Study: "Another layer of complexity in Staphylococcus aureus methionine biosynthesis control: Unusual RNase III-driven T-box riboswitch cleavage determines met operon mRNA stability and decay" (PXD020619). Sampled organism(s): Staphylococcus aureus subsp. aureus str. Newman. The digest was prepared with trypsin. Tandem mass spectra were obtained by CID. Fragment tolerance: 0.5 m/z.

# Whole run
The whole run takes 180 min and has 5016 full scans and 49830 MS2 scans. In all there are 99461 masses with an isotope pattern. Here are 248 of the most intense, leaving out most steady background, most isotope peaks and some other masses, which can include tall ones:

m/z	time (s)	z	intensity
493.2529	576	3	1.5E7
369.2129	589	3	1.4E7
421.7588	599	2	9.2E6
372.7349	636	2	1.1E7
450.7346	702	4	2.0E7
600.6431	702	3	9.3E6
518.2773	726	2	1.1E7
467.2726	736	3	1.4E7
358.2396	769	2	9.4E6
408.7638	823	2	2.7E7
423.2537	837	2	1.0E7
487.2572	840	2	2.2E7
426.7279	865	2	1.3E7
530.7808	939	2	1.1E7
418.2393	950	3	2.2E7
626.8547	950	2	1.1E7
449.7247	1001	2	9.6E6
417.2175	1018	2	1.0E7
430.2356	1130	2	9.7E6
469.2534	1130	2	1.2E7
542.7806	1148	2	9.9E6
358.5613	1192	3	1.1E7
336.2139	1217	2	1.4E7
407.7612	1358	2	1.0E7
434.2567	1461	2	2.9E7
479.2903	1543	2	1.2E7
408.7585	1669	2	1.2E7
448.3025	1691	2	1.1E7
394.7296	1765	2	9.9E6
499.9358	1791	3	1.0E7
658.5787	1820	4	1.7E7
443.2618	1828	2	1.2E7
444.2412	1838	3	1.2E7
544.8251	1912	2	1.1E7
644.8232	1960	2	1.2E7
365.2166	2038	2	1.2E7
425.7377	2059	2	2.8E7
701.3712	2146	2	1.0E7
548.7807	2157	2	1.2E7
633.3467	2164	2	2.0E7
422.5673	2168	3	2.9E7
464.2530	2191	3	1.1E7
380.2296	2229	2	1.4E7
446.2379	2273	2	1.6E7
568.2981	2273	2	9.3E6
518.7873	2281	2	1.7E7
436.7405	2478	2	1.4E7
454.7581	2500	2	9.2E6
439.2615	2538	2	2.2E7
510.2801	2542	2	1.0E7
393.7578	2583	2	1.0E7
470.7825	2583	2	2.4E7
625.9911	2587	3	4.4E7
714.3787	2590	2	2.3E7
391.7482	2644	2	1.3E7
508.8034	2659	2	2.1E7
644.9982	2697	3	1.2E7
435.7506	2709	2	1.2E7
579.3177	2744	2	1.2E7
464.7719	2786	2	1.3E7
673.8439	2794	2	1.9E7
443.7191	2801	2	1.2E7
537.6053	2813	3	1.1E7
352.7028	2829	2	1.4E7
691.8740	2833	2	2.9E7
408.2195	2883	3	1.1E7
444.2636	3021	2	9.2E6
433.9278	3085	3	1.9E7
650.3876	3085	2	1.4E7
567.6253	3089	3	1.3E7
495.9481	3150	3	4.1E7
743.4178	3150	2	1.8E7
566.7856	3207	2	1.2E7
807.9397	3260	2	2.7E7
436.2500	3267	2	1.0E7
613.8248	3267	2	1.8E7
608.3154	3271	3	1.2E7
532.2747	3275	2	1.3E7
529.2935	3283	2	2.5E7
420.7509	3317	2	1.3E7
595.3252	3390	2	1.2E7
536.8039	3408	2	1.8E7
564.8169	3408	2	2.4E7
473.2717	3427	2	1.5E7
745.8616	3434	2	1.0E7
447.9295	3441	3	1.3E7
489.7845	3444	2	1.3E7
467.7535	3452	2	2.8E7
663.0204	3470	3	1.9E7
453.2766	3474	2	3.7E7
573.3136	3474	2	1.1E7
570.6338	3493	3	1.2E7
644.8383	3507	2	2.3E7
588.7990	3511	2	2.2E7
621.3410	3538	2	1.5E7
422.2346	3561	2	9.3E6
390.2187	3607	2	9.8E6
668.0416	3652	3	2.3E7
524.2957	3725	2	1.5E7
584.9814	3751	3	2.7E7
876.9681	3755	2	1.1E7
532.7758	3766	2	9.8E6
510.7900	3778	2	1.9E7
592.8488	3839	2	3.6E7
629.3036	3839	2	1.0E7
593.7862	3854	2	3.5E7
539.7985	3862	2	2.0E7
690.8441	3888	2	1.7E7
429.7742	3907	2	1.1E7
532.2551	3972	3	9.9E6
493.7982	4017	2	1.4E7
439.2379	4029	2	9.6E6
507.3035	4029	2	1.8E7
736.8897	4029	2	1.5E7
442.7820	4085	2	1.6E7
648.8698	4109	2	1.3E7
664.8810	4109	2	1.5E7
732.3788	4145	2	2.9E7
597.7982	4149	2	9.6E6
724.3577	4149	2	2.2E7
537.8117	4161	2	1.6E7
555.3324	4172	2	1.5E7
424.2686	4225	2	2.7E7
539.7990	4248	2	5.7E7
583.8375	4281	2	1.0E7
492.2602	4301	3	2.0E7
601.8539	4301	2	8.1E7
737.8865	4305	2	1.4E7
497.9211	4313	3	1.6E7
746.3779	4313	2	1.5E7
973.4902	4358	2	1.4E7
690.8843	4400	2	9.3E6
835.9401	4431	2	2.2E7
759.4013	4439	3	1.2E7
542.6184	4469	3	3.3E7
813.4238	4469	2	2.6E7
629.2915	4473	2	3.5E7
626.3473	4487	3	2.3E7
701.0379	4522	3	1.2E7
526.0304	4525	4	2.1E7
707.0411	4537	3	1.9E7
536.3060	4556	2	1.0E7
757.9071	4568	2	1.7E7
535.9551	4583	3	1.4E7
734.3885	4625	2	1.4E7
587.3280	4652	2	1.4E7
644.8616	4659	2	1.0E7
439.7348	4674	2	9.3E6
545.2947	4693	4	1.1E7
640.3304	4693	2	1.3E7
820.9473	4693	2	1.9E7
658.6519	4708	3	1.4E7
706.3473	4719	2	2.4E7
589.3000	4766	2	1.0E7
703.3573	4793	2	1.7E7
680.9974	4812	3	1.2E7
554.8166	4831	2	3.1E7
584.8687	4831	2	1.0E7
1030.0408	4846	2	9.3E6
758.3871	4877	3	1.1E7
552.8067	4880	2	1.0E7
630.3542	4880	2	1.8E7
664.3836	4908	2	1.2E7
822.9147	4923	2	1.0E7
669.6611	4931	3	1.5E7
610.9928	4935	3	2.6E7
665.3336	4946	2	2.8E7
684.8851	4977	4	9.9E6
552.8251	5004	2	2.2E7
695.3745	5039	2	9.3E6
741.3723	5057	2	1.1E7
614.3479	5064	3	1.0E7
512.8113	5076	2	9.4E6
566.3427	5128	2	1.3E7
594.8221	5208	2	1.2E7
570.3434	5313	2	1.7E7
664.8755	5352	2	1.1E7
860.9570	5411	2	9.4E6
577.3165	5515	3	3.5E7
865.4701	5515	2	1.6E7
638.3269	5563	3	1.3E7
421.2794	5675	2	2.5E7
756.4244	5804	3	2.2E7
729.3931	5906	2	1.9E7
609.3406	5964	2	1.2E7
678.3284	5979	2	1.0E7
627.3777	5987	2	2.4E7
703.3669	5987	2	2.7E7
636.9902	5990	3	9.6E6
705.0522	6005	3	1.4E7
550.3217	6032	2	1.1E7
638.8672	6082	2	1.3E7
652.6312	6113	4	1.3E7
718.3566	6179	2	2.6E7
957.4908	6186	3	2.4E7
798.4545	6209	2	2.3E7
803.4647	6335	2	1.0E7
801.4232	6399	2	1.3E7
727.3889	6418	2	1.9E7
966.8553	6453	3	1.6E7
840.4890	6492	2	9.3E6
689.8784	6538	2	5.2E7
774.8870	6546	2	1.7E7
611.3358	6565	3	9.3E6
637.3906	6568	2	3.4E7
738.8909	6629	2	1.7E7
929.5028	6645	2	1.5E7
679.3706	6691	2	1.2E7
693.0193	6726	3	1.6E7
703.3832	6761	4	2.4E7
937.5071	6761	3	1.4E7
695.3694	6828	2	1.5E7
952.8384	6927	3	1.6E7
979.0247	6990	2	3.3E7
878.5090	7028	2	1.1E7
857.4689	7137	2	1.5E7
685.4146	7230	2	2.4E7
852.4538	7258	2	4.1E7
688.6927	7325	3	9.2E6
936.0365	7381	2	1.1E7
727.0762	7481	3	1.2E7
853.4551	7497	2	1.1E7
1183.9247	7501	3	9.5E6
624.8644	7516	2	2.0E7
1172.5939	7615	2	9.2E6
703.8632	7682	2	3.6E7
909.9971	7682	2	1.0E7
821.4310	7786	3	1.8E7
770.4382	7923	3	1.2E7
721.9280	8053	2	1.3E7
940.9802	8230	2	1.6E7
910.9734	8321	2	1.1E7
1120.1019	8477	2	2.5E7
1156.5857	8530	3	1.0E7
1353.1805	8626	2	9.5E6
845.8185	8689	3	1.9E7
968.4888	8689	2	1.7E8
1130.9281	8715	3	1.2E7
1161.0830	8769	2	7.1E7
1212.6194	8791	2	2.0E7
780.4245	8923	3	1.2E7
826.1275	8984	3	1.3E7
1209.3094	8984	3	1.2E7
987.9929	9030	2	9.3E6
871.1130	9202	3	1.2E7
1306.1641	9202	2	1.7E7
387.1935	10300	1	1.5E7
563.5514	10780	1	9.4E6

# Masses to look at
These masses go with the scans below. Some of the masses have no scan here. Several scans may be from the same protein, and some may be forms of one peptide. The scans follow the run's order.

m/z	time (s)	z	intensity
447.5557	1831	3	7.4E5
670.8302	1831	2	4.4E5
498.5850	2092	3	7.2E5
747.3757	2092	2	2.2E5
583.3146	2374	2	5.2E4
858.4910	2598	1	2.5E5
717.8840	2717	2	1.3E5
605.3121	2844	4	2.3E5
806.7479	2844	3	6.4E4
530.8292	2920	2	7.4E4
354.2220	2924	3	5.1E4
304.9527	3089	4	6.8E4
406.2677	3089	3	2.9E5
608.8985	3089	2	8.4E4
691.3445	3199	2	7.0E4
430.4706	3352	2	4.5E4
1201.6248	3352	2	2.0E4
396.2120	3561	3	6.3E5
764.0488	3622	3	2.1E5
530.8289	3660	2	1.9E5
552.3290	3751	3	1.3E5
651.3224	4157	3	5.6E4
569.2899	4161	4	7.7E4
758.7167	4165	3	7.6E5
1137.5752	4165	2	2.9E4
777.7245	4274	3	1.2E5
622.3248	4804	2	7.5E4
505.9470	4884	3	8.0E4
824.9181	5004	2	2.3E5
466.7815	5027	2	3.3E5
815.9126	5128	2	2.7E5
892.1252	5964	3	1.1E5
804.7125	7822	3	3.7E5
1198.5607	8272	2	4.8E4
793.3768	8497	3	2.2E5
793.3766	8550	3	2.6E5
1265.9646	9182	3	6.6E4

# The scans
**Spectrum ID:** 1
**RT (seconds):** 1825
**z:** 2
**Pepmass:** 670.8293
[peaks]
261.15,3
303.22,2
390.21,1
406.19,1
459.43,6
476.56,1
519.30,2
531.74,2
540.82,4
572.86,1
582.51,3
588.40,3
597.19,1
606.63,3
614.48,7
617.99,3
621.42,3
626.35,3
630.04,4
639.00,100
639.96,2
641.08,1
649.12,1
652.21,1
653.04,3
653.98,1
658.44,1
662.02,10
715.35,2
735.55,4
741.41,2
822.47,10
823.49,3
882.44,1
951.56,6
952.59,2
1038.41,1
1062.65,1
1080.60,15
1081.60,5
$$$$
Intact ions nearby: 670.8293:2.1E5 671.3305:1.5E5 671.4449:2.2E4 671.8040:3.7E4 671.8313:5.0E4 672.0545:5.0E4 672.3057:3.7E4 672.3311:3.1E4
Sequence: LM(ox)EESFEGVKR
Estimated probability: 0.99
Annotated peaks: 261.15 -> b2, 459.43 -> y4, 540.82 -> y9^2, 614.48 -> y10^2, 662.02 -> precursor-18^2, 735.55 -> y6, 822.47 -> y7, 823.49 -> y7 iso1, 882.44 -> b7, 951.56 -> y8, 952.59 -> y8 iso1, 1080.60 -> y9, 1081.60 -> y9 iso1

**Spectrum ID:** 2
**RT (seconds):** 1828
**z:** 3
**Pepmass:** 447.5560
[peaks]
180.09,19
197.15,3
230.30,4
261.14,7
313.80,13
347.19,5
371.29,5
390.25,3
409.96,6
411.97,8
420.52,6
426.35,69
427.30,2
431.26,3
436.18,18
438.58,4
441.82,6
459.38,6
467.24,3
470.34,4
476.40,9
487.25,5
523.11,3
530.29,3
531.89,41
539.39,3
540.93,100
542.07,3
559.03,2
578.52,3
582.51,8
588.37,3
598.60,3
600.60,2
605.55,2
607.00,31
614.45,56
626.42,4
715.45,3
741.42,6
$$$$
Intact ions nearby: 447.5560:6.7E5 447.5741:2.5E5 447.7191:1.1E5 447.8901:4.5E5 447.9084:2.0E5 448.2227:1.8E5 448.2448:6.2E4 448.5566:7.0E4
The same neutral mass as scan 1, at another charge and at about the same time. Shared peaks include that scan's b2, y4, y9^2 and y10^2.
Sequence: LM(ox)EESFEGVKR
Estimated probability: 0.99
Annotated peaks: 261.14 -> b2, 390.25 -> b3, 411.97 -> y7^2, 459.38 -> y4, 470.34 -> b8^2, 476.40 -> y8^2, 531.89 -> y9-18^2, 540.93 -> y9^2, 588.37 -> y5, 614.45 -> y10^2

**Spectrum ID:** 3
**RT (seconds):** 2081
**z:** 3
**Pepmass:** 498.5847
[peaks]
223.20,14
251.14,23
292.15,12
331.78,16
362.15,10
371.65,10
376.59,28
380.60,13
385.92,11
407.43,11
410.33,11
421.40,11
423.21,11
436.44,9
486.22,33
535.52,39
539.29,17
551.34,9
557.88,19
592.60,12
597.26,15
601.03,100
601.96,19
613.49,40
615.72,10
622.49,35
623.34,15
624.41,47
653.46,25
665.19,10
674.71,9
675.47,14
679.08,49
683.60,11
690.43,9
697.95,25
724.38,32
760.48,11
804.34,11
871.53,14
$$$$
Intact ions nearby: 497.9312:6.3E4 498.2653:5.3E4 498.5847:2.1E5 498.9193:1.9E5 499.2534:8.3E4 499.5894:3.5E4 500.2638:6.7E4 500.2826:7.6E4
Sequence: HIEDKFANYAASK
Estimated probability: 0.99
Annotated peaks: 223.20 -> a2, 251.14 -> b2, 362.15 -> b3-18, 385.92 -> b6^2, 421.40 -> b7^2, 436.44 -> y8^2, 539.29 -> y5, 557.88 -> y10^2, 613.49 -> y11-18^2, 622.49 -> y11^2, 653.46 -> y6, 674.71 -> b12^2, 679.08 -> y12^2, 724.38 -> y7, 871.53 -> y8

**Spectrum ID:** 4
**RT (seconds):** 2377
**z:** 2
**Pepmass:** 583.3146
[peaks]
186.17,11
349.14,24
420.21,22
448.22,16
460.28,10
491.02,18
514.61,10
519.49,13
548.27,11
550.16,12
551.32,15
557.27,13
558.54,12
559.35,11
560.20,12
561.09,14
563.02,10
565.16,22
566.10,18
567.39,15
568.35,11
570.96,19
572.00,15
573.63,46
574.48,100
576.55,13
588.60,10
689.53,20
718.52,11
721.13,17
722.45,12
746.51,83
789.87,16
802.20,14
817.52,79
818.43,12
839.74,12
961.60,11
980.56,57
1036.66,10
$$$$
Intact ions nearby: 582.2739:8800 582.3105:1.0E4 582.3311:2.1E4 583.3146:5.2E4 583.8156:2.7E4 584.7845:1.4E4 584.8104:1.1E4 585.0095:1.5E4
Sequence: GAGYAGLQTVTK
Estimated probability: 0.99
Annotated peaks: 186.17 -> b3, 349.14 -> b4, 420.21 -> b5, 448.22 -> y4, 491.02 -> y9^2, 519.49 -> y10^2, 574.48 -> precursor-18^2, 689.53 -> y6, 718.52 -> b8, 746.51 -> y7, 817.52 -> y8, 818.43 -> y8 iso1, 980.56 -> y9

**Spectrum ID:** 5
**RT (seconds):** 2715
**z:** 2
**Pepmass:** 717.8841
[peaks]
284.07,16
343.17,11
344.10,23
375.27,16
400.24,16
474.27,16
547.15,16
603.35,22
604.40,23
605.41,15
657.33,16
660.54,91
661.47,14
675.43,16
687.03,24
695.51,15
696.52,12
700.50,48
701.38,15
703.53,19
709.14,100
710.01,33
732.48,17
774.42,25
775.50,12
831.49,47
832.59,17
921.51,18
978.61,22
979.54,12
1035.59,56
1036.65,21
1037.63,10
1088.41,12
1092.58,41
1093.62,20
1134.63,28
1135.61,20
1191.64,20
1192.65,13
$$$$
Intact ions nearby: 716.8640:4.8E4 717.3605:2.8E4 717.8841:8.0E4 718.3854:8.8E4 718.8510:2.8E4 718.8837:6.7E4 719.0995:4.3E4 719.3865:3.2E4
Sequence: DK(cam)VNFVQAEVTK
Estimated probability: 0.30
Alternative assignments: (cam)-DKVNFVQAEVTK [0.30]; DKVNFVQAE(cam)VTK [0.10]
Same sequence; the site is what is uncertain.
Annotated peaks, assuming the first: 284.07 -> b2-17, 400.24 -> b3, 657.33 -> y6-18, 660.54 -> y11^2, 675.43 -> y6, 709.14 -> precursor-18^2, 774.42 -> y7, 775.50 -> y7 iso1, 921.51 -> y8, 1035.59 -> y9, 1036.65 -> y9 iso1, 1088.41 -> b9, 1134.63 -> y10, 1135.61 -> y10 iso1

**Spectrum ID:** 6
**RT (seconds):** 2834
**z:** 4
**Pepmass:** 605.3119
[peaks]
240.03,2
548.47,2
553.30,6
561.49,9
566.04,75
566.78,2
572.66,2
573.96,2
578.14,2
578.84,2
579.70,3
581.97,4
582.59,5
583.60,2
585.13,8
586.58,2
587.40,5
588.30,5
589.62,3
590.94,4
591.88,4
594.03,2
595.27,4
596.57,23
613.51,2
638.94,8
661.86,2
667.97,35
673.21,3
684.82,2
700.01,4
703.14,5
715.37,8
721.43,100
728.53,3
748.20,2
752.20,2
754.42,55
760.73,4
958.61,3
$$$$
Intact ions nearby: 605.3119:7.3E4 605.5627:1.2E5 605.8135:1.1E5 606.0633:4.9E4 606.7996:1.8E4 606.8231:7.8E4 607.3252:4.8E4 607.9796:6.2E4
Sequence: GTVC(cam)SLGSHDGVGM(ox)VFGKPIAGKK
Estimated probability: 0.90
Annotated peaks: 667.97 -> y20^3, 703.14 -> y14^2, 721.43 -> y21^3, 754.42 -> y22^3, 760.73 -> y15^2

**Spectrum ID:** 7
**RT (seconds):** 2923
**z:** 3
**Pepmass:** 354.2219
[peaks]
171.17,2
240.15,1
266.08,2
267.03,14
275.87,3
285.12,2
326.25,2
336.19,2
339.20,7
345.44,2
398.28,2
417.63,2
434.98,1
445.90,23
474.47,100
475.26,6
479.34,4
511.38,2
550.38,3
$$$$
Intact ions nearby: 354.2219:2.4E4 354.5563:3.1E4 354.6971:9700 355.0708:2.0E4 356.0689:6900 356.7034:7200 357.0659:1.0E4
Sequence: IGGIGLAFK(cam)K
Estimated probability: 0.65
Alternative assignments: IGGIGLAFKK(cam) [0.05]
Same sequence; the site is what is uncertain.
Annotated peaks, assuming the first: 171.17 -> b2, 275.87 -> y4^2, 398.28 -> b5, 445.90 -> y8^2, 474.47 -> y9^2, 479.34 -> y3, 511.38 -> b6, 550.38 -> y4

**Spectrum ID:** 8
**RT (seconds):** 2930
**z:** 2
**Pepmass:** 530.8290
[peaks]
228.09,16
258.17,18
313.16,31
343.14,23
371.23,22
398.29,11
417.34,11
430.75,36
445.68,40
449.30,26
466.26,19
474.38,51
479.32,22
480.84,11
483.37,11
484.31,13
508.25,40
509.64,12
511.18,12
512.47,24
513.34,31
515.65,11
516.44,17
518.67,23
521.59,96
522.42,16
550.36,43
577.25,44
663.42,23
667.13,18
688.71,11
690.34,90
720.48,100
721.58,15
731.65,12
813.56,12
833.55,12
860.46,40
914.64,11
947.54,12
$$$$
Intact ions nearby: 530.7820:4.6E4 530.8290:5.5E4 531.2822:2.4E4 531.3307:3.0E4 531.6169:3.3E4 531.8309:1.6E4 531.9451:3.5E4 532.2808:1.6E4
Sequence: IGGIGLAFK(cam)K
Estimated probability: 0.70
Annotated peaks: 228.09 -> b3, 398.29 -> b5, 417.34 -> y7^2, 445.68 -> y8^2, 474.38 -> y9^2, 479.32 -> y3, 483.37 -> a6, 521.59 -> precursor-18^2, 550.36 -> y4, 663.42 -> y5, 720.48 -> y6, 721.58 -> y6 iso1, 833.55 -> y7, 914.64 -> b9, 947.54 -> y9

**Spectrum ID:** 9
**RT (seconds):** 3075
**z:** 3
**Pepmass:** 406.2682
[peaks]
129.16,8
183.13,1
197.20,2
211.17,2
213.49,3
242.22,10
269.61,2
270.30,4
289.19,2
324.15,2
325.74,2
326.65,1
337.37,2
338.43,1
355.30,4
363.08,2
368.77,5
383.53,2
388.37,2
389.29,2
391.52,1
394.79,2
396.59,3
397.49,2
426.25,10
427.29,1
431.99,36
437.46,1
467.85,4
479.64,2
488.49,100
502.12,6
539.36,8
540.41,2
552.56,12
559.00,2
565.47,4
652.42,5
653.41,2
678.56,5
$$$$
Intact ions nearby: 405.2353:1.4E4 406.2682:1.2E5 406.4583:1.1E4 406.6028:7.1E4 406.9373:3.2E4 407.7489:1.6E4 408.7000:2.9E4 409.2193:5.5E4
Sequence: LKLPIIIHNR
Estimated probability: 0.99
Annotated peaks: 242.22 -> b2, 270.30 -> y4^2, 289.19 -> y2, 337.37 -> b3-18, 355.30 -> b3, 426.25 -> y3, 427.29 -> y3 iso1, 431.99 -> y7^2, 488.49 -> y8^2, 539.36 -> y4, 540.41 -> y4 iso1, 552.56 -> y9^2, 565.47 -> b5, 652.42 -> y5, 653.41 -> y5 iso1, 678.56 -> b6

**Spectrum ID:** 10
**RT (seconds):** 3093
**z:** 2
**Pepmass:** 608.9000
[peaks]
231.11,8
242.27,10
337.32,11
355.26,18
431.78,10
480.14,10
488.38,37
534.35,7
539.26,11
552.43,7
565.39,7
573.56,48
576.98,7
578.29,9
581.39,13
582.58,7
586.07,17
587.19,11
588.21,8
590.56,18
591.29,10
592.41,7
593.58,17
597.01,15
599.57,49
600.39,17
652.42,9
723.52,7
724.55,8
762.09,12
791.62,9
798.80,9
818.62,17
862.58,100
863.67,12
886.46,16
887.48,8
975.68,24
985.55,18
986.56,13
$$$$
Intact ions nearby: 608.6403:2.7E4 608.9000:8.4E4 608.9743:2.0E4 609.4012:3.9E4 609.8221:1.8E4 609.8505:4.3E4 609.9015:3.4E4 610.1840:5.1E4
Same neutral mass as scan 9, in a different charge state and at about the same time. Recurring here: scan 9's b2, b3, b5, y4, y5, y7^2, y8^2 and y9^2.
Sequence: LKLPIIIHNR
Estimated probability: 0.99
Annotated peaks: 242.27 -> b2, 337.32 -> b3-18, 355.26 -> b3, 431.78 -> y7^2, 488.38 -> y8^2, 539.26 -> y4, 552.43 -> y9^2, 565.39 -> b5, 599.57 -> precursor-18^2, 652.42 -> y5, 791.62 -> b7, 862.58 -> y7, 863.67 -> y7 iso1, 975.68 -> y8

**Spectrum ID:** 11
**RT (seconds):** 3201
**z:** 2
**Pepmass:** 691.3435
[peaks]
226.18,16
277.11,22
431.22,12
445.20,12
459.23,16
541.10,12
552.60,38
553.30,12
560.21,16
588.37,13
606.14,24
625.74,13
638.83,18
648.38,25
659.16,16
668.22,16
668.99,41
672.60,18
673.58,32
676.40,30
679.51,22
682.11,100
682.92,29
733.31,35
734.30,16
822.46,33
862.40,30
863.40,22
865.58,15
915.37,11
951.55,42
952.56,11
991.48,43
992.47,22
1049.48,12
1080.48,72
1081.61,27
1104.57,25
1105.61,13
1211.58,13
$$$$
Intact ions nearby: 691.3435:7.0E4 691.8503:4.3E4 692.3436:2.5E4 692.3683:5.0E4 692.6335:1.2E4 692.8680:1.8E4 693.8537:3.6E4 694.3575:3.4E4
Against scan 2, the neutral mass is about 41.03 Da heavier. Shared peaks include that scan's y4, y5 and y9^2. Shifted by that mass: scan 2's b3 to 431.22.
Sequence: (cam)-LMEESFEGVKR
Estimated probability: 0.85
Annotated peaks: 431.22 -> b3, 459.23 -> y4, 541.10 -> y9^2, 560.21 -> b4, 588.37 -> y5, 682.11 -> precursor-18^2, 822.46 -> y7, 951.55 -> y8, 952.56 -> y8 iso1, 1080.48 -> y9, 1081.61 -> y9 iso1, 1211.58 -> y10

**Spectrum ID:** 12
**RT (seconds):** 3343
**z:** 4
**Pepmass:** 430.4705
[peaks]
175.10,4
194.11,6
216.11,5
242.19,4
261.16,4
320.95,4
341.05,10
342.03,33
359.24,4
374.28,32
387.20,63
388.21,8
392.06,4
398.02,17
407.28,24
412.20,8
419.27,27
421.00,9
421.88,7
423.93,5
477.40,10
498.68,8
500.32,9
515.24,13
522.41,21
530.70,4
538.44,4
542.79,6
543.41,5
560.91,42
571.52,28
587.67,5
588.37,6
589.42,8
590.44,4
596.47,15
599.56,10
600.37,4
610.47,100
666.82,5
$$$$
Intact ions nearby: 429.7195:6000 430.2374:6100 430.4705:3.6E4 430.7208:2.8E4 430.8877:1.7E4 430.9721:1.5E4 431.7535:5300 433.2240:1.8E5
Sequence: no peptide assigned

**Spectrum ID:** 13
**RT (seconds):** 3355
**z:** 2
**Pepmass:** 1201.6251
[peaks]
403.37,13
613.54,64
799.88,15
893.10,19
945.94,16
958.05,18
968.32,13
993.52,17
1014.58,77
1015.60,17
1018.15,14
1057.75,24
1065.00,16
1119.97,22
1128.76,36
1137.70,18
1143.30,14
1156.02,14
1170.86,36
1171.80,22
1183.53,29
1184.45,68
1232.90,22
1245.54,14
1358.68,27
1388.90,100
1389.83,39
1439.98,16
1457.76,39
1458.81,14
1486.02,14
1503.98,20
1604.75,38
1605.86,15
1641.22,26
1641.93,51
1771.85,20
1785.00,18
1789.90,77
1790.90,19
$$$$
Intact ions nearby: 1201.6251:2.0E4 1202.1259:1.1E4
Sequence: GTVC(cam)SLGSHDGVGMVFGKPIAGKK
Estimated probability: 0.99
Annotated peaks: 403.37 -> y4, 613.54 -> y6, 893.10 -> y18^2, 1014.58 -> b10, 1015.60 -> b10 iso1, 1128.76 -> b23^2, 1232.90 -> y12, 1358.68 -> b14, 1388.90 -> y14, 1389.83 -> y14 iso1, 1457.76 -> b15, 1458.81 -> b15 iso1, 1486.02 -> y15-18, 1503.98 -> y15, 1604.75 -> b16, 1605.86 -> b16 iso1, 1771.85 -> b18-18, 1785.00 -> y18, 1789.90 -> b18, 1790.90 -> b18 iso1

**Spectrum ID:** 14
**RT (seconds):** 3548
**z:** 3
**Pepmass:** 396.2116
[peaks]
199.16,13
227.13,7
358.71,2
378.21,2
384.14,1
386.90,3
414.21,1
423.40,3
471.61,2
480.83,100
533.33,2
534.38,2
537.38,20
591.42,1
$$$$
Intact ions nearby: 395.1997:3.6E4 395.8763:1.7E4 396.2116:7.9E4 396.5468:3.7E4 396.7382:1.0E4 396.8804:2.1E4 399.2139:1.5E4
Sequence: IIDESGLHFR
Estimated probability: 0.45
Alternative assignments: LIDESGLHFR [0.45]
The I/L forms fit the peaks equally well.
Annotated peaks, assuming the first: 199.16 -> a2, 227.13 -> b2, 423.40 -> y7^2, 480.83 -> y8^2, 537.38 -> y9^2

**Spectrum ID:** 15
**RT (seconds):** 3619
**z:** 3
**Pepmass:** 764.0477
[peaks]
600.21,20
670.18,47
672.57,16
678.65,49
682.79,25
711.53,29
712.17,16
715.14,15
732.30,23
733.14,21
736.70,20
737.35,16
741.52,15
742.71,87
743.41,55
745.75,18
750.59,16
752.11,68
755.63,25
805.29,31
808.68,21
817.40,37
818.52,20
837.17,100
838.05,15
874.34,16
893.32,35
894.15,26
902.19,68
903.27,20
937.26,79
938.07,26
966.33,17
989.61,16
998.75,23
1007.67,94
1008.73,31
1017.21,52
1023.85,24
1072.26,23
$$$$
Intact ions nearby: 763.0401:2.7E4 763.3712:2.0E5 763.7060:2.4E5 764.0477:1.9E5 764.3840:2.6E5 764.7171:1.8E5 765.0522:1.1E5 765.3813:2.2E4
Sequence: GTVC(cam)SLGSHDGVGM(ox)VFGKPIAGK
Estimated probability: 0.90
Annotated peaks: 600.21 -> b6-18, 670.18 -> y7, 711.53 -> y21^3, 737.35 -> b15^2, 808.68 -> y16^2, 817.40 -> y8, 818.52 -> y8 iso1, 837.17 -> y17^2, 893.32 -> y18^2, 937.26 -> y19^2, 1017.21 -> y20^2

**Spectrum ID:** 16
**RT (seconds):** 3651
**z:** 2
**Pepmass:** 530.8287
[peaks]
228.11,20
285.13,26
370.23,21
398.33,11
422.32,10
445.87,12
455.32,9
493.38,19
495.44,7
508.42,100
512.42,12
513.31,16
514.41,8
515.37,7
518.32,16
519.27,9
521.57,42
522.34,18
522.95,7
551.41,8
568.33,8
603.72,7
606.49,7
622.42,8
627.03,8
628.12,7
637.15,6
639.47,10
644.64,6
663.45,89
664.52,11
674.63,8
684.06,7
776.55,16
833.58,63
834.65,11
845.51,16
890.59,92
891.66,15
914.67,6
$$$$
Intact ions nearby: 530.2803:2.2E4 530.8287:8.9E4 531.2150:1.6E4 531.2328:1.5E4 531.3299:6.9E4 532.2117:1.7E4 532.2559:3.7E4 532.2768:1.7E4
Sequence: (cam)-IGGIGLAFKK
Estimated probability: 0.85
Annotated peaks: 228.11 -> b2, 285.13 -> b3, 370.23 -> a4, 398.33 -> b4, 422.32 -> y3, 445.87 -> y9^2, 455.32 -> b5, 493.38 -> y4, 521.57 -> precursor-18^2, 551.41 -> b6-17, 568.33 -> b6, 606.49 -> y5, 639.47 -> b7, 663.45 -> y6, 664.52 -> y6 iso1, 776.55 -> y7, 833.58 -> y8, 834.65 -> y8 iso1, 890.59 -> y9, 891.66 -> y9 iso1, 914.67 -> b9

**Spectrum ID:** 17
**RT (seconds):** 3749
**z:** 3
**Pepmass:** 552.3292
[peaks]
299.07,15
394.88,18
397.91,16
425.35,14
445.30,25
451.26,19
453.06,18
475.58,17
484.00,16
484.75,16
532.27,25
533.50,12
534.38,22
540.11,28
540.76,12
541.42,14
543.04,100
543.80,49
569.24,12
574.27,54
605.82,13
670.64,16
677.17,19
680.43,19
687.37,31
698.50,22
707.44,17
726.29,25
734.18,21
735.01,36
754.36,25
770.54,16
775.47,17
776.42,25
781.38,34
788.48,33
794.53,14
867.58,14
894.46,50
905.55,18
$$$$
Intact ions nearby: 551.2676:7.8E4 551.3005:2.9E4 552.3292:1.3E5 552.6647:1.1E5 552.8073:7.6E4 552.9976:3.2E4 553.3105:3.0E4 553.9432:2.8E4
Sequence: IKPQSTVITLEIQGK
Estimated probability: 0.99
Annotated peaks: 394.88 -> y7^2, 425.35 -> b8-18^2, 445.30 -> y4, 451.26 -> y8^2, 484.75 -> b9^2, 532.27 -> b10-18^2, 541.42 -> b10^2, 574.27 -> y5, 605.82 -> b11^2, 687.37 -> y6, 698.50 -> y13-18^2, 707.44 -> y13^2, 754.36 -> b7, 788.48 -> y7, 867.58 -> b8

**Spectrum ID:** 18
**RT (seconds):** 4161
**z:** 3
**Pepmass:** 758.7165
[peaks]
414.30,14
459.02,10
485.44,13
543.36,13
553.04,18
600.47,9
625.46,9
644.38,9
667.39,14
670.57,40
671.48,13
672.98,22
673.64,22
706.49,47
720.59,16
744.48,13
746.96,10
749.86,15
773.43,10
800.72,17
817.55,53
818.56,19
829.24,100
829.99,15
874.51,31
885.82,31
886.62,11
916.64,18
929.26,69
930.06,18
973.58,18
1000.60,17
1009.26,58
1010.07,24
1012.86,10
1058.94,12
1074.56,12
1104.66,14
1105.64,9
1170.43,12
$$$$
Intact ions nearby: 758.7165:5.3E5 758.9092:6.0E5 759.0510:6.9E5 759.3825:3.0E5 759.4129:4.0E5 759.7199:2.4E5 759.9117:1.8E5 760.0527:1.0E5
Relative to scan 15, the neutral mass is about 15.99 Da lighter. The peaks in common include scan 15's y7 and y8. Moved by the same mass, divided by the ion's charge: that scan's y16^2 to 800.72, y17^2 to 829.24, y18^2 to 885.82, y19^2 to 929.26, y20^2 to 1009.26.
Sequence: GTVC(cam)SLGSHDGVGMVFGKPIAGK
Estimated probability: 0.99
Annotated peaks: 459.02 -> y9^2, 485.44 -> y5, 553.04 -> y11^2, 670.57 -> y7, 671.48 -> y7 iso1, 706.49 -> y21^3, 720.59 -> b15-18^2, 744.48 -> b8-18, 800.72 -> y16^2, 817.55 -> y8, 818.56 -> y8 iso1, 829.24 -> y17^2, 885.82 -> y18^2, 916.64 -> y9, 929.26 -> y19^2, 1009.26 -> y20^2, 1058.94 -> y21^2, 1104.66 -> y11, 1105.64 -> y11 iso1, 1170.43 -> b12

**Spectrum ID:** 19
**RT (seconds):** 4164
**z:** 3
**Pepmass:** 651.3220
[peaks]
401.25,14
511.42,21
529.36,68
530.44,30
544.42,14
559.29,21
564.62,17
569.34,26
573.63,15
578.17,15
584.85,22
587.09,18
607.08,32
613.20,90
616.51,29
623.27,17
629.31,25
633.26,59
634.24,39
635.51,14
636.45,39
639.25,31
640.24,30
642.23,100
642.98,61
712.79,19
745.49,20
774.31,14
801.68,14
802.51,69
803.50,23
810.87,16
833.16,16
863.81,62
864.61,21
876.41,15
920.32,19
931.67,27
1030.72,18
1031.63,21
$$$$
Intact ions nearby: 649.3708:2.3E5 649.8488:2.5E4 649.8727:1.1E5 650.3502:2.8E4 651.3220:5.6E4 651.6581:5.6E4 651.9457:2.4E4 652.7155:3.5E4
Sequence: DSERKEFEEC(cam)IQIIR
Estimated probability: 0.99
Annotated peaks: 401.25 -> y3, 511.42 -> b8^2 or y4-18, 529.36 -> y4, 530.44 -> y4 iso1, 613.20 -> y14^3, 616.51 -> b5, 642.23 -> y5, 712.79 -> b11^2, 745.49 -> b6, 802.51 -> y6, 803.50 -> y6 iso1, 810.87 -> y12^2, 833.16 -> b13^2, 931.67 -> y7

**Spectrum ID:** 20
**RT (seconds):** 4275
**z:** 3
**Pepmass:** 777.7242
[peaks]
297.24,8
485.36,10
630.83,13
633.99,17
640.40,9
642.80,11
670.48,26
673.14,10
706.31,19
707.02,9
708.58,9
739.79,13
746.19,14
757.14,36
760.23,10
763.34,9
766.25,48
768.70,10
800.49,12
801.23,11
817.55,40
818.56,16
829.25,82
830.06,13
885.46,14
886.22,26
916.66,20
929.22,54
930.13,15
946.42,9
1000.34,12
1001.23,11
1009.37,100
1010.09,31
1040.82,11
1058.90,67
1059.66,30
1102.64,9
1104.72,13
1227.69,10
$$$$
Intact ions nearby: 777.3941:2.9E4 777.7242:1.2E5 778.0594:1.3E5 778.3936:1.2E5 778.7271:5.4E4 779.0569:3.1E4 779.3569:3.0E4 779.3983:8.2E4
Against scan 18, this peptide measures about 57.02 Da heavier. Recurring here: that scan's y9, y11, y17^2, y18^2, y19^2, y20^2, y21^2 and y21^3. Moved by the same mass: that scan's b12 to 1227.69.
Sequence: (cam)-GTVC(cam)SLGSHDGVGMVFGKPIAGK
Estimated probability: 0.65
Annotated peaks: 297.24 -> b3-18, 485.36 -> y5, 630.83 -> y13^2, 633.99 -> b13-18^2, 642.80 -> b13^2, 670.48 -> y7, 673.14 -> y20^3, 706.31 -> y21^3, 708.58 -> b14^2, 739.79 -> y22^3, 757.14 -> y15^2, 800.49 -> y16^2 or y8-17, 817.55 -> y8, 818.56 -> y8 iso1, 829.25 -> y17^2, 885.46 -> y18^2, 916.66 -> y9, 929.22 -> y19^2, 1009.37 -> y20^2, 1058.90 -> y21^2, 1104.72 -> y11, 1227.69 -> b12

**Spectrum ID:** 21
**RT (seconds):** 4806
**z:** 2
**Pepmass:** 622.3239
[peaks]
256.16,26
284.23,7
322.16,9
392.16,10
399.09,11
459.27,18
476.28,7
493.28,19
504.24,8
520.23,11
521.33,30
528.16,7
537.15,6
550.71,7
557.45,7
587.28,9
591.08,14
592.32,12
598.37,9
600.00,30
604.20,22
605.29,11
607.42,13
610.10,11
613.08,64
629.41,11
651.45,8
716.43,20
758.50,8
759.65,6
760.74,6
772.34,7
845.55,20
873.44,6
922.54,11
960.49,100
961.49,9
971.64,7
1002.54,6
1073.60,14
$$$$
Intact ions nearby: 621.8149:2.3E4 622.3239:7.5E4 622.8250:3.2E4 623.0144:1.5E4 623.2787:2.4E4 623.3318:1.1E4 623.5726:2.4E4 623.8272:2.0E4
Sequence: (cam)-IIDESGLHFR
Estimated probability: 0.45
Alternative assignments: (cam)-LIDESGLHFR [0.45]
The I/L forms fit the peaks equally well.
Annotated peaks, assuming the first: 256.16 -> a2, 284.23 -> b2, 322.16 -> y2, 459.27 -> y3, 613.08 -> precursor-18^2, 629.41 -> y5, 716.43 -> y6, 845.55 -> y7, 922.54 -> b8, 960.49 -> y8, 961.49 -> y8 iso1, 1073.60 -> y9

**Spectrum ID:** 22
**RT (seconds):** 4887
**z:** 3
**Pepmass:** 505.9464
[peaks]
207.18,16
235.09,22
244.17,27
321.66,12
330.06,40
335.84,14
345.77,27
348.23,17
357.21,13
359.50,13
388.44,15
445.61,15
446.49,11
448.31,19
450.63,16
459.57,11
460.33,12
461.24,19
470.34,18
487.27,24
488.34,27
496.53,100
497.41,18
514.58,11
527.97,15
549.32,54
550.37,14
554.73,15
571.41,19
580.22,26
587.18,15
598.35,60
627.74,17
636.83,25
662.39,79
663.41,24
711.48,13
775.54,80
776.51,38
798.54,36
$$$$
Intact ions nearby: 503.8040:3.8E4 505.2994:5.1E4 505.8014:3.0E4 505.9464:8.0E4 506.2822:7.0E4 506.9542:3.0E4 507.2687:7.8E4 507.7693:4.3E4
Sequence: MKDT(-h2o)LM(ox)SIQIIPK
Estimated probability: 0.40
Alternative assignments: M(ox)KD(-h2o)TLMSIQIIPK [0.30]; MKD(-h2o)TLM(ox)SIQIIPK [0.15]
Same sequence; the site is what is uncertain.
Annotated peaks, assuming the first: 244.17 -> y2, 357.21 -> y3, 470.34 -> y4, 580.22 -> b10^2, 598.35 -> y5, 636.83 -> b11^2, 711.48 -> y6, 798.54 -> y7

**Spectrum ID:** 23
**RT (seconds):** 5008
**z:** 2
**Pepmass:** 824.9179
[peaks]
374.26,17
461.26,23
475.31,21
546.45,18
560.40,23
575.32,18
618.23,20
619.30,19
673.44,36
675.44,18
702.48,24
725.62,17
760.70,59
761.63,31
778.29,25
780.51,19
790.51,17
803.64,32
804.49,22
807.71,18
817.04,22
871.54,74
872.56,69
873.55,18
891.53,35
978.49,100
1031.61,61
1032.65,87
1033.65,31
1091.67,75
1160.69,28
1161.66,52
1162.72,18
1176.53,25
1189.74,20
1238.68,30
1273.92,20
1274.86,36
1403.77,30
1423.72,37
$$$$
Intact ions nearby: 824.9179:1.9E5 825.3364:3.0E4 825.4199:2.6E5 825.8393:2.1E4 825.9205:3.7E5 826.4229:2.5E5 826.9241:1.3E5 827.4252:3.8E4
Sequence: M(ox)VELEC(cam)PSIISQVK
Estimated probability: 0.99
Annotated peaks: 374.26 -> y3, 461.26 -> y4, 618.23 -> b5, 778.29 -> b6, 871.54 -> y8, 1031.61 -> y9, 1160.69 -> y10, 1403.77 -> b12

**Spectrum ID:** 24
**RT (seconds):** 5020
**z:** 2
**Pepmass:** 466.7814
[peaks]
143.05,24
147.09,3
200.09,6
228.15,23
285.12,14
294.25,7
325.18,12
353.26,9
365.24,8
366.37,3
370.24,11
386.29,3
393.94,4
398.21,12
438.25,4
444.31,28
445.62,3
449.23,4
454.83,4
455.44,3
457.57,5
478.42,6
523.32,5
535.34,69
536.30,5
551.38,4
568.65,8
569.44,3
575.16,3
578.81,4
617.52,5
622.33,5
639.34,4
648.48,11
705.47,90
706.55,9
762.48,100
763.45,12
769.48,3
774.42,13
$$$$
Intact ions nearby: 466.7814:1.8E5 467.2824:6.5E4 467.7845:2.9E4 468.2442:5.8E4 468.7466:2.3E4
Compared with scan 16, the neutral mass is about 128.09 Da lighter. The peaks in common include scan 16's b2, b3, b4, b5 and b7. Moved by the same mass: that scan's y3 to 294.25 (y2 here), y4 to 365.24 (y3 here), y5 to 478.42 (y4 here), y6 to 535.34 (y5 here), y7 to 648.48 (y6 here).
Sequence: (cam)-IGGIGLAFK
Estimated probability: 0.75
Annotated peaks: 143.05 -> a1, 147.09 -> y1, 200.09 -> a2, 228.15 -> b2, 285.12 -> b3, 294.25 -> y2, 353.26 -> y7^2, 365.24 -> y3, 366.37 -> y3 iso1, 370.24 -> a4, 398.21 -> b4, 455.44 -> b5, 478.42 -> y4, 535.34 -> y5, 536.30 -> y5 iso1, 639.34 -> b7, 648.48 -> y6, 705.47 -> y7, 706.55 -> y7 iso1, 762.48 -> y8, 763.45 -> y8 iso1

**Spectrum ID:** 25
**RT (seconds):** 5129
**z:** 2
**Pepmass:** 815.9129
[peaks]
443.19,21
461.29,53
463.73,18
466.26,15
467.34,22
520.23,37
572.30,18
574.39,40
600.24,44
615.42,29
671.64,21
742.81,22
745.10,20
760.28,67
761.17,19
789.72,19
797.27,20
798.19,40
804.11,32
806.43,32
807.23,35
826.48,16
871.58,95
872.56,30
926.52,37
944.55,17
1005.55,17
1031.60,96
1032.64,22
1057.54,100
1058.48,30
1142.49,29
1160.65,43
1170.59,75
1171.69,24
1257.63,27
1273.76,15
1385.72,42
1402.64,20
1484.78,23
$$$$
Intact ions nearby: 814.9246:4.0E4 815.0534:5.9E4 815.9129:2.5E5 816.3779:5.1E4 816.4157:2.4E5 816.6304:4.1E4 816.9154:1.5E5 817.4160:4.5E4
Relative to scan 23, this peptide measures about 18.01 Da lighter. The peaks in common include scan 23's y4, y8, y9 and y10. Shifted by that mass: that scan's b5 to 600.24, b6 to 760.28, b12 to 1385.72.
Sequence: M(ox)VE(-h2o)LEC(cam)PSIISQVK
Estimated probability: 0.80
Annotated peaks: 443.19 -> a4, 461.29 -> y4, 572.30 -> a5, 574.39 -> y5, 600.24 -> b5, 760.28 -> b6, 761.17 -> b6 iso1, 807.23 -> precursor-18^2, 871.58 -> y8, 872.56 -> y8 iso1, 944.55 -> b8, 1031.60 -> y9, 1032.64 -> y9 iso1, 1057.54 -> b9, 1058.48 -> b9 iso1, 1160.65 -> y10, 1170.59 -> b10, 1171.69 -> b10 iso1, 1257.63 -> b11, 1273.76 -> y11, 1385.72 -> b12, 1484.78 -> b13

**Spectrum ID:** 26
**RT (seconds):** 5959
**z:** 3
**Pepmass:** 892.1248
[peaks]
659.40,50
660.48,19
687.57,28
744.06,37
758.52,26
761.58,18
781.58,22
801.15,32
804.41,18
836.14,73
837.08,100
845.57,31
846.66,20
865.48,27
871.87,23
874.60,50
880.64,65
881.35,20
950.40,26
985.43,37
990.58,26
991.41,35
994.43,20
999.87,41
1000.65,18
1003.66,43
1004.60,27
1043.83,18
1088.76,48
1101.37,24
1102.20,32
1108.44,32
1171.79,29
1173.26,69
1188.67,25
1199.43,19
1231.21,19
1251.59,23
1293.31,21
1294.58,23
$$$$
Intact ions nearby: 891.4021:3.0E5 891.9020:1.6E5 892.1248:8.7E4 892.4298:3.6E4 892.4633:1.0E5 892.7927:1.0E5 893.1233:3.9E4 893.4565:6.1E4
Sequence: none found

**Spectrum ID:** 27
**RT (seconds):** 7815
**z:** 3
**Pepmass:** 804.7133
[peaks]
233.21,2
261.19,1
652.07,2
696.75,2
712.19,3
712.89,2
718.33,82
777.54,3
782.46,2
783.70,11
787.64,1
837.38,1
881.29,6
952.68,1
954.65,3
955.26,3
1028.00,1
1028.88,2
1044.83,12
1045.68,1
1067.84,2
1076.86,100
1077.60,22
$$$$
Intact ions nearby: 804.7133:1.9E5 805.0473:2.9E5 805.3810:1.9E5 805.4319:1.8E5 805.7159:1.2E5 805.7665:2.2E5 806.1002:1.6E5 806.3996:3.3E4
Sequence: M(ox)LPM(ox)FSEELVNHAVSYLEDR
Estimated probability: 0.90
Annotated peaks: 261.19 -> b2, 712.19 -> y18-18^3, 718.33 -> y18^3, 782.46 -> y6, 954.65 -> y16^2, 1067.84 -> y18-18^2, 1076.86 -> y18^2

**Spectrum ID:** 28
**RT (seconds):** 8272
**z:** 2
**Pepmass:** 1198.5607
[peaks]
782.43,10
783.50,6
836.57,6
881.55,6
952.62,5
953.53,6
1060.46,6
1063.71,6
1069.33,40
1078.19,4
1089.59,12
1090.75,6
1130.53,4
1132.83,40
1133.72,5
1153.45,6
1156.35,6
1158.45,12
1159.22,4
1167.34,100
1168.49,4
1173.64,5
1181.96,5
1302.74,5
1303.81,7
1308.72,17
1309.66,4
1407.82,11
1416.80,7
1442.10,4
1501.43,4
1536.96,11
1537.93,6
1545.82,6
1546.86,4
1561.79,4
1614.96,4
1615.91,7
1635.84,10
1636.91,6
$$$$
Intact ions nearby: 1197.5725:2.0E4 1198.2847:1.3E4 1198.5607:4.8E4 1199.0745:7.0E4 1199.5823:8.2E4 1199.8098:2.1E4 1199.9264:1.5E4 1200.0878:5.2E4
Sequence: M(ox)LPMFSEELVNHAVSYLEDR
Estimated probability: 0.50
Alternative assignments: MLPM(ox)FSEELVNHAVSYLEDR [0.40]
Same sequence; the site is what is uncertain.
Annotated peaks, assuming the first: 782.43 -> y6, 783.50 -> y6 iso1, 881.55 -> y7, 952.62 -> y8, 953.53 -> a8, 1089.59 -> y9, 1090.75 -> y9 iso1, 1302.74 -> y11, 1416.80 -> a12, 1614.96 -> b14

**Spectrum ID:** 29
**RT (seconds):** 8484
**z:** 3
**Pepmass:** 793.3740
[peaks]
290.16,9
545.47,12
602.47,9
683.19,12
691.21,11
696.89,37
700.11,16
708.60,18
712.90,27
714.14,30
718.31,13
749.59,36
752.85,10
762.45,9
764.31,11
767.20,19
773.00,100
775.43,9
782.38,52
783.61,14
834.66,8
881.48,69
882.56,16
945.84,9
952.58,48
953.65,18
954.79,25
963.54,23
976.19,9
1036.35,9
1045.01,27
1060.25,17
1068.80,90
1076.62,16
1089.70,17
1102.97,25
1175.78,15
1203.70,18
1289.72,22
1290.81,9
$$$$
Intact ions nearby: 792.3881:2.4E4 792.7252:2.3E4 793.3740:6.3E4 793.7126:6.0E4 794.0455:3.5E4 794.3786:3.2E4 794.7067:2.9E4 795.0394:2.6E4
Sequence: unassigned

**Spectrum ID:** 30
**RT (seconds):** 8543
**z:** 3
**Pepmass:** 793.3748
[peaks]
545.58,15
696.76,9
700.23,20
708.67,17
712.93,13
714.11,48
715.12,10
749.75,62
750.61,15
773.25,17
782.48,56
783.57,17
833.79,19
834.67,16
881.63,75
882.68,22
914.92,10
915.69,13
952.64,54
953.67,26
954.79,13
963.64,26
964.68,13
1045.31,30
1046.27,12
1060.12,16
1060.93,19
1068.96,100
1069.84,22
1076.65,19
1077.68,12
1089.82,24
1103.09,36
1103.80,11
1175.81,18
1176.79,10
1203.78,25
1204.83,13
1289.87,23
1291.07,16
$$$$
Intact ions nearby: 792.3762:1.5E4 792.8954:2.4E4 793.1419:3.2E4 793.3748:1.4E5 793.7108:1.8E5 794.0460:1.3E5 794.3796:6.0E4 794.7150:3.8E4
Sequence: unknown

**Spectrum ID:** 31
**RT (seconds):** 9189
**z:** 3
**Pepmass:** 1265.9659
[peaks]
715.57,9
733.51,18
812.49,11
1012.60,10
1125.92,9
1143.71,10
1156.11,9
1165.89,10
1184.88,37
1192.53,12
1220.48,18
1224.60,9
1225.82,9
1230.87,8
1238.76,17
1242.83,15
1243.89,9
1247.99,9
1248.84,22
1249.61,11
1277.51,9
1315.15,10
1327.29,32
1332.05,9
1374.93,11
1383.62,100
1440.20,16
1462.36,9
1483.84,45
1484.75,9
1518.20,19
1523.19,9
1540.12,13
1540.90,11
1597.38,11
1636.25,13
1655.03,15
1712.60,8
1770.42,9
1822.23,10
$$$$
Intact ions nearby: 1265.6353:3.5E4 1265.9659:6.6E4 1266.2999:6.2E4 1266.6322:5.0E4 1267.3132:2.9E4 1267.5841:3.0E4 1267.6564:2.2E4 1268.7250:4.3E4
Sequence: no reliable match

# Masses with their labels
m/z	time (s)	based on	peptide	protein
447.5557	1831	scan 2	LM(ox)EESFEGVKR	SAV0941
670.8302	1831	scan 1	LM(ox)EESFEGVKR	SAV0941
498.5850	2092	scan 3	HIEDKFANYAASK	SAV0941
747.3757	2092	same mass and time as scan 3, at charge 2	HIEDKFANYAASK	SAV0941
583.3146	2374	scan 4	GAGYAGLQTVTK	SAV0941
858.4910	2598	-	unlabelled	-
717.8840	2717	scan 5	DK(cam)VNFVQAEVTK (only a guess)	SAV0941, if the peptide is right
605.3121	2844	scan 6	GTVC(cam)SLGSHDGVGM(ox)VFGKPIAGKK	SAV0941
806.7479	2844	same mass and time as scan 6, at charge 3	GTVC(cam)SLGSHDGVGM(ox)VFGKPIAGKK	SAV0941
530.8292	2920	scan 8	IGGIGLAFK(cam)K (uncertain)	SAV0941, if the peptide is right
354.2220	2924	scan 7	IGGIGLAFK(cam)K (uncertain)	SAV0941, if the peptide is right
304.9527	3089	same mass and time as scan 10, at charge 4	LKLPIIIHNR	TatD related DNase (A0A0H3KEI4)
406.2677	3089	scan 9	LKLPIIIHNR	TatD related DNase (A0A0H3KEI4)
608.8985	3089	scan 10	LKLPIIIHNR	TatD related DNase (A0A0H3KEI4)
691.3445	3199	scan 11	(cam)-LMEESFEGVKR	SAV0941
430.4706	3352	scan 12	unlabelled	-
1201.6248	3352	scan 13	GTVC(cam)SLGSHDGVGMVFGKPIAGKK	SAV0941
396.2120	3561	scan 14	IIDESGLHFR (I or L uncertain)	Uncharacterized protein (A0A0H3K8B5)
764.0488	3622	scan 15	GTVC(cam)SLGSHDGVGM(ox)VFGKPIAGK	SAV0941
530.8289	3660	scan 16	(cam)-IGGIGLAFKK	SAV0941
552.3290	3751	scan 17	IKPQSTVITLEIQGK	rlmH
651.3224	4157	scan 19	DSERKEFEEC(cam)IQIIR	hepT
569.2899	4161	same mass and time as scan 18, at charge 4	GTVC(cam)SLGSHDGVGMVFGKPIAGK	SAV0941
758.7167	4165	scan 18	GTVC(cam)SLGSHDGVGMVFGKPIAGK	SAV0941
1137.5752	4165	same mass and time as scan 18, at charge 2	GTVC(cam)SLGSHDGVGMVFGKPIAGK	SAV0941
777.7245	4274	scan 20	(cam)-GTVC(cam)SLGSHDGVGMVFGKPIAGK (uncertain)	SAV0941, if the peptide is right
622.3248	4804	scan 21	(cam)-IIDESGLHFR (I or L uncertain)	Uncharacterized protein (A0A0H3K8B5)
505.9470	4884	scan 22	MKDT(-h2o)LM(ox)SIQIIPK (site uncertain)	Uncharacterized protein (A0A0H3K8B5)
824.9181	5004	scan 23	M(ox)VELEC(cam)PSIISQVK	Uncharacterized protein (A0A0H3K8B5)
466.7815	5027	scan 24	(cam)-IGGIGLAFK (uncertain)	SAV0941, if the peptide is right
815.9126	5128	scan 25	M(ox)VE(-h2o)LEC(cam)PSIISQVK (uncertain)	Uncharacterized protein (A0A0H3K8B5), if the peptide is right
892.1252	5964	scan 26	unlabelled	-
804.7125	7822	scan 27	M(ox)LPM(ox)FSEELVNHAVSYLEDR	SAV0941
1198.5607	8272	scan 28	M(ox)LPMFSEELVNHAVSYLEDR (site uncertain)	SAV0941
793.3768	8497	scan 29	unlabelled	-
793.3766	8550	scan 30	unlabelled	-
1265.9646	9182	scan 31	unlabelled	-

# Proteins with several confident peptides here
- Scans 1, 2, 3, 4, 6, 11, 13, 15, 16, 18, 27 and 28: 7 peptides of Type II NADH:quinone oxidoreductase (SAV0941, Q99VE0). These scans cover residues 12-23, 140-152, 206-225, 270-280, 351-374 and 390-399 of its 402 residues. Scans 5, 7, 8, 20 and 24 may belong here too.
- Scans 14, 21, 22 and 23: 3 peptides of Uncharacterized protein (NWMN_1200, A0A0H3K8B5). These scans cover residues 1-13, 30-39 and 65-78 of its 97 residues. Scan 25 may belong here too.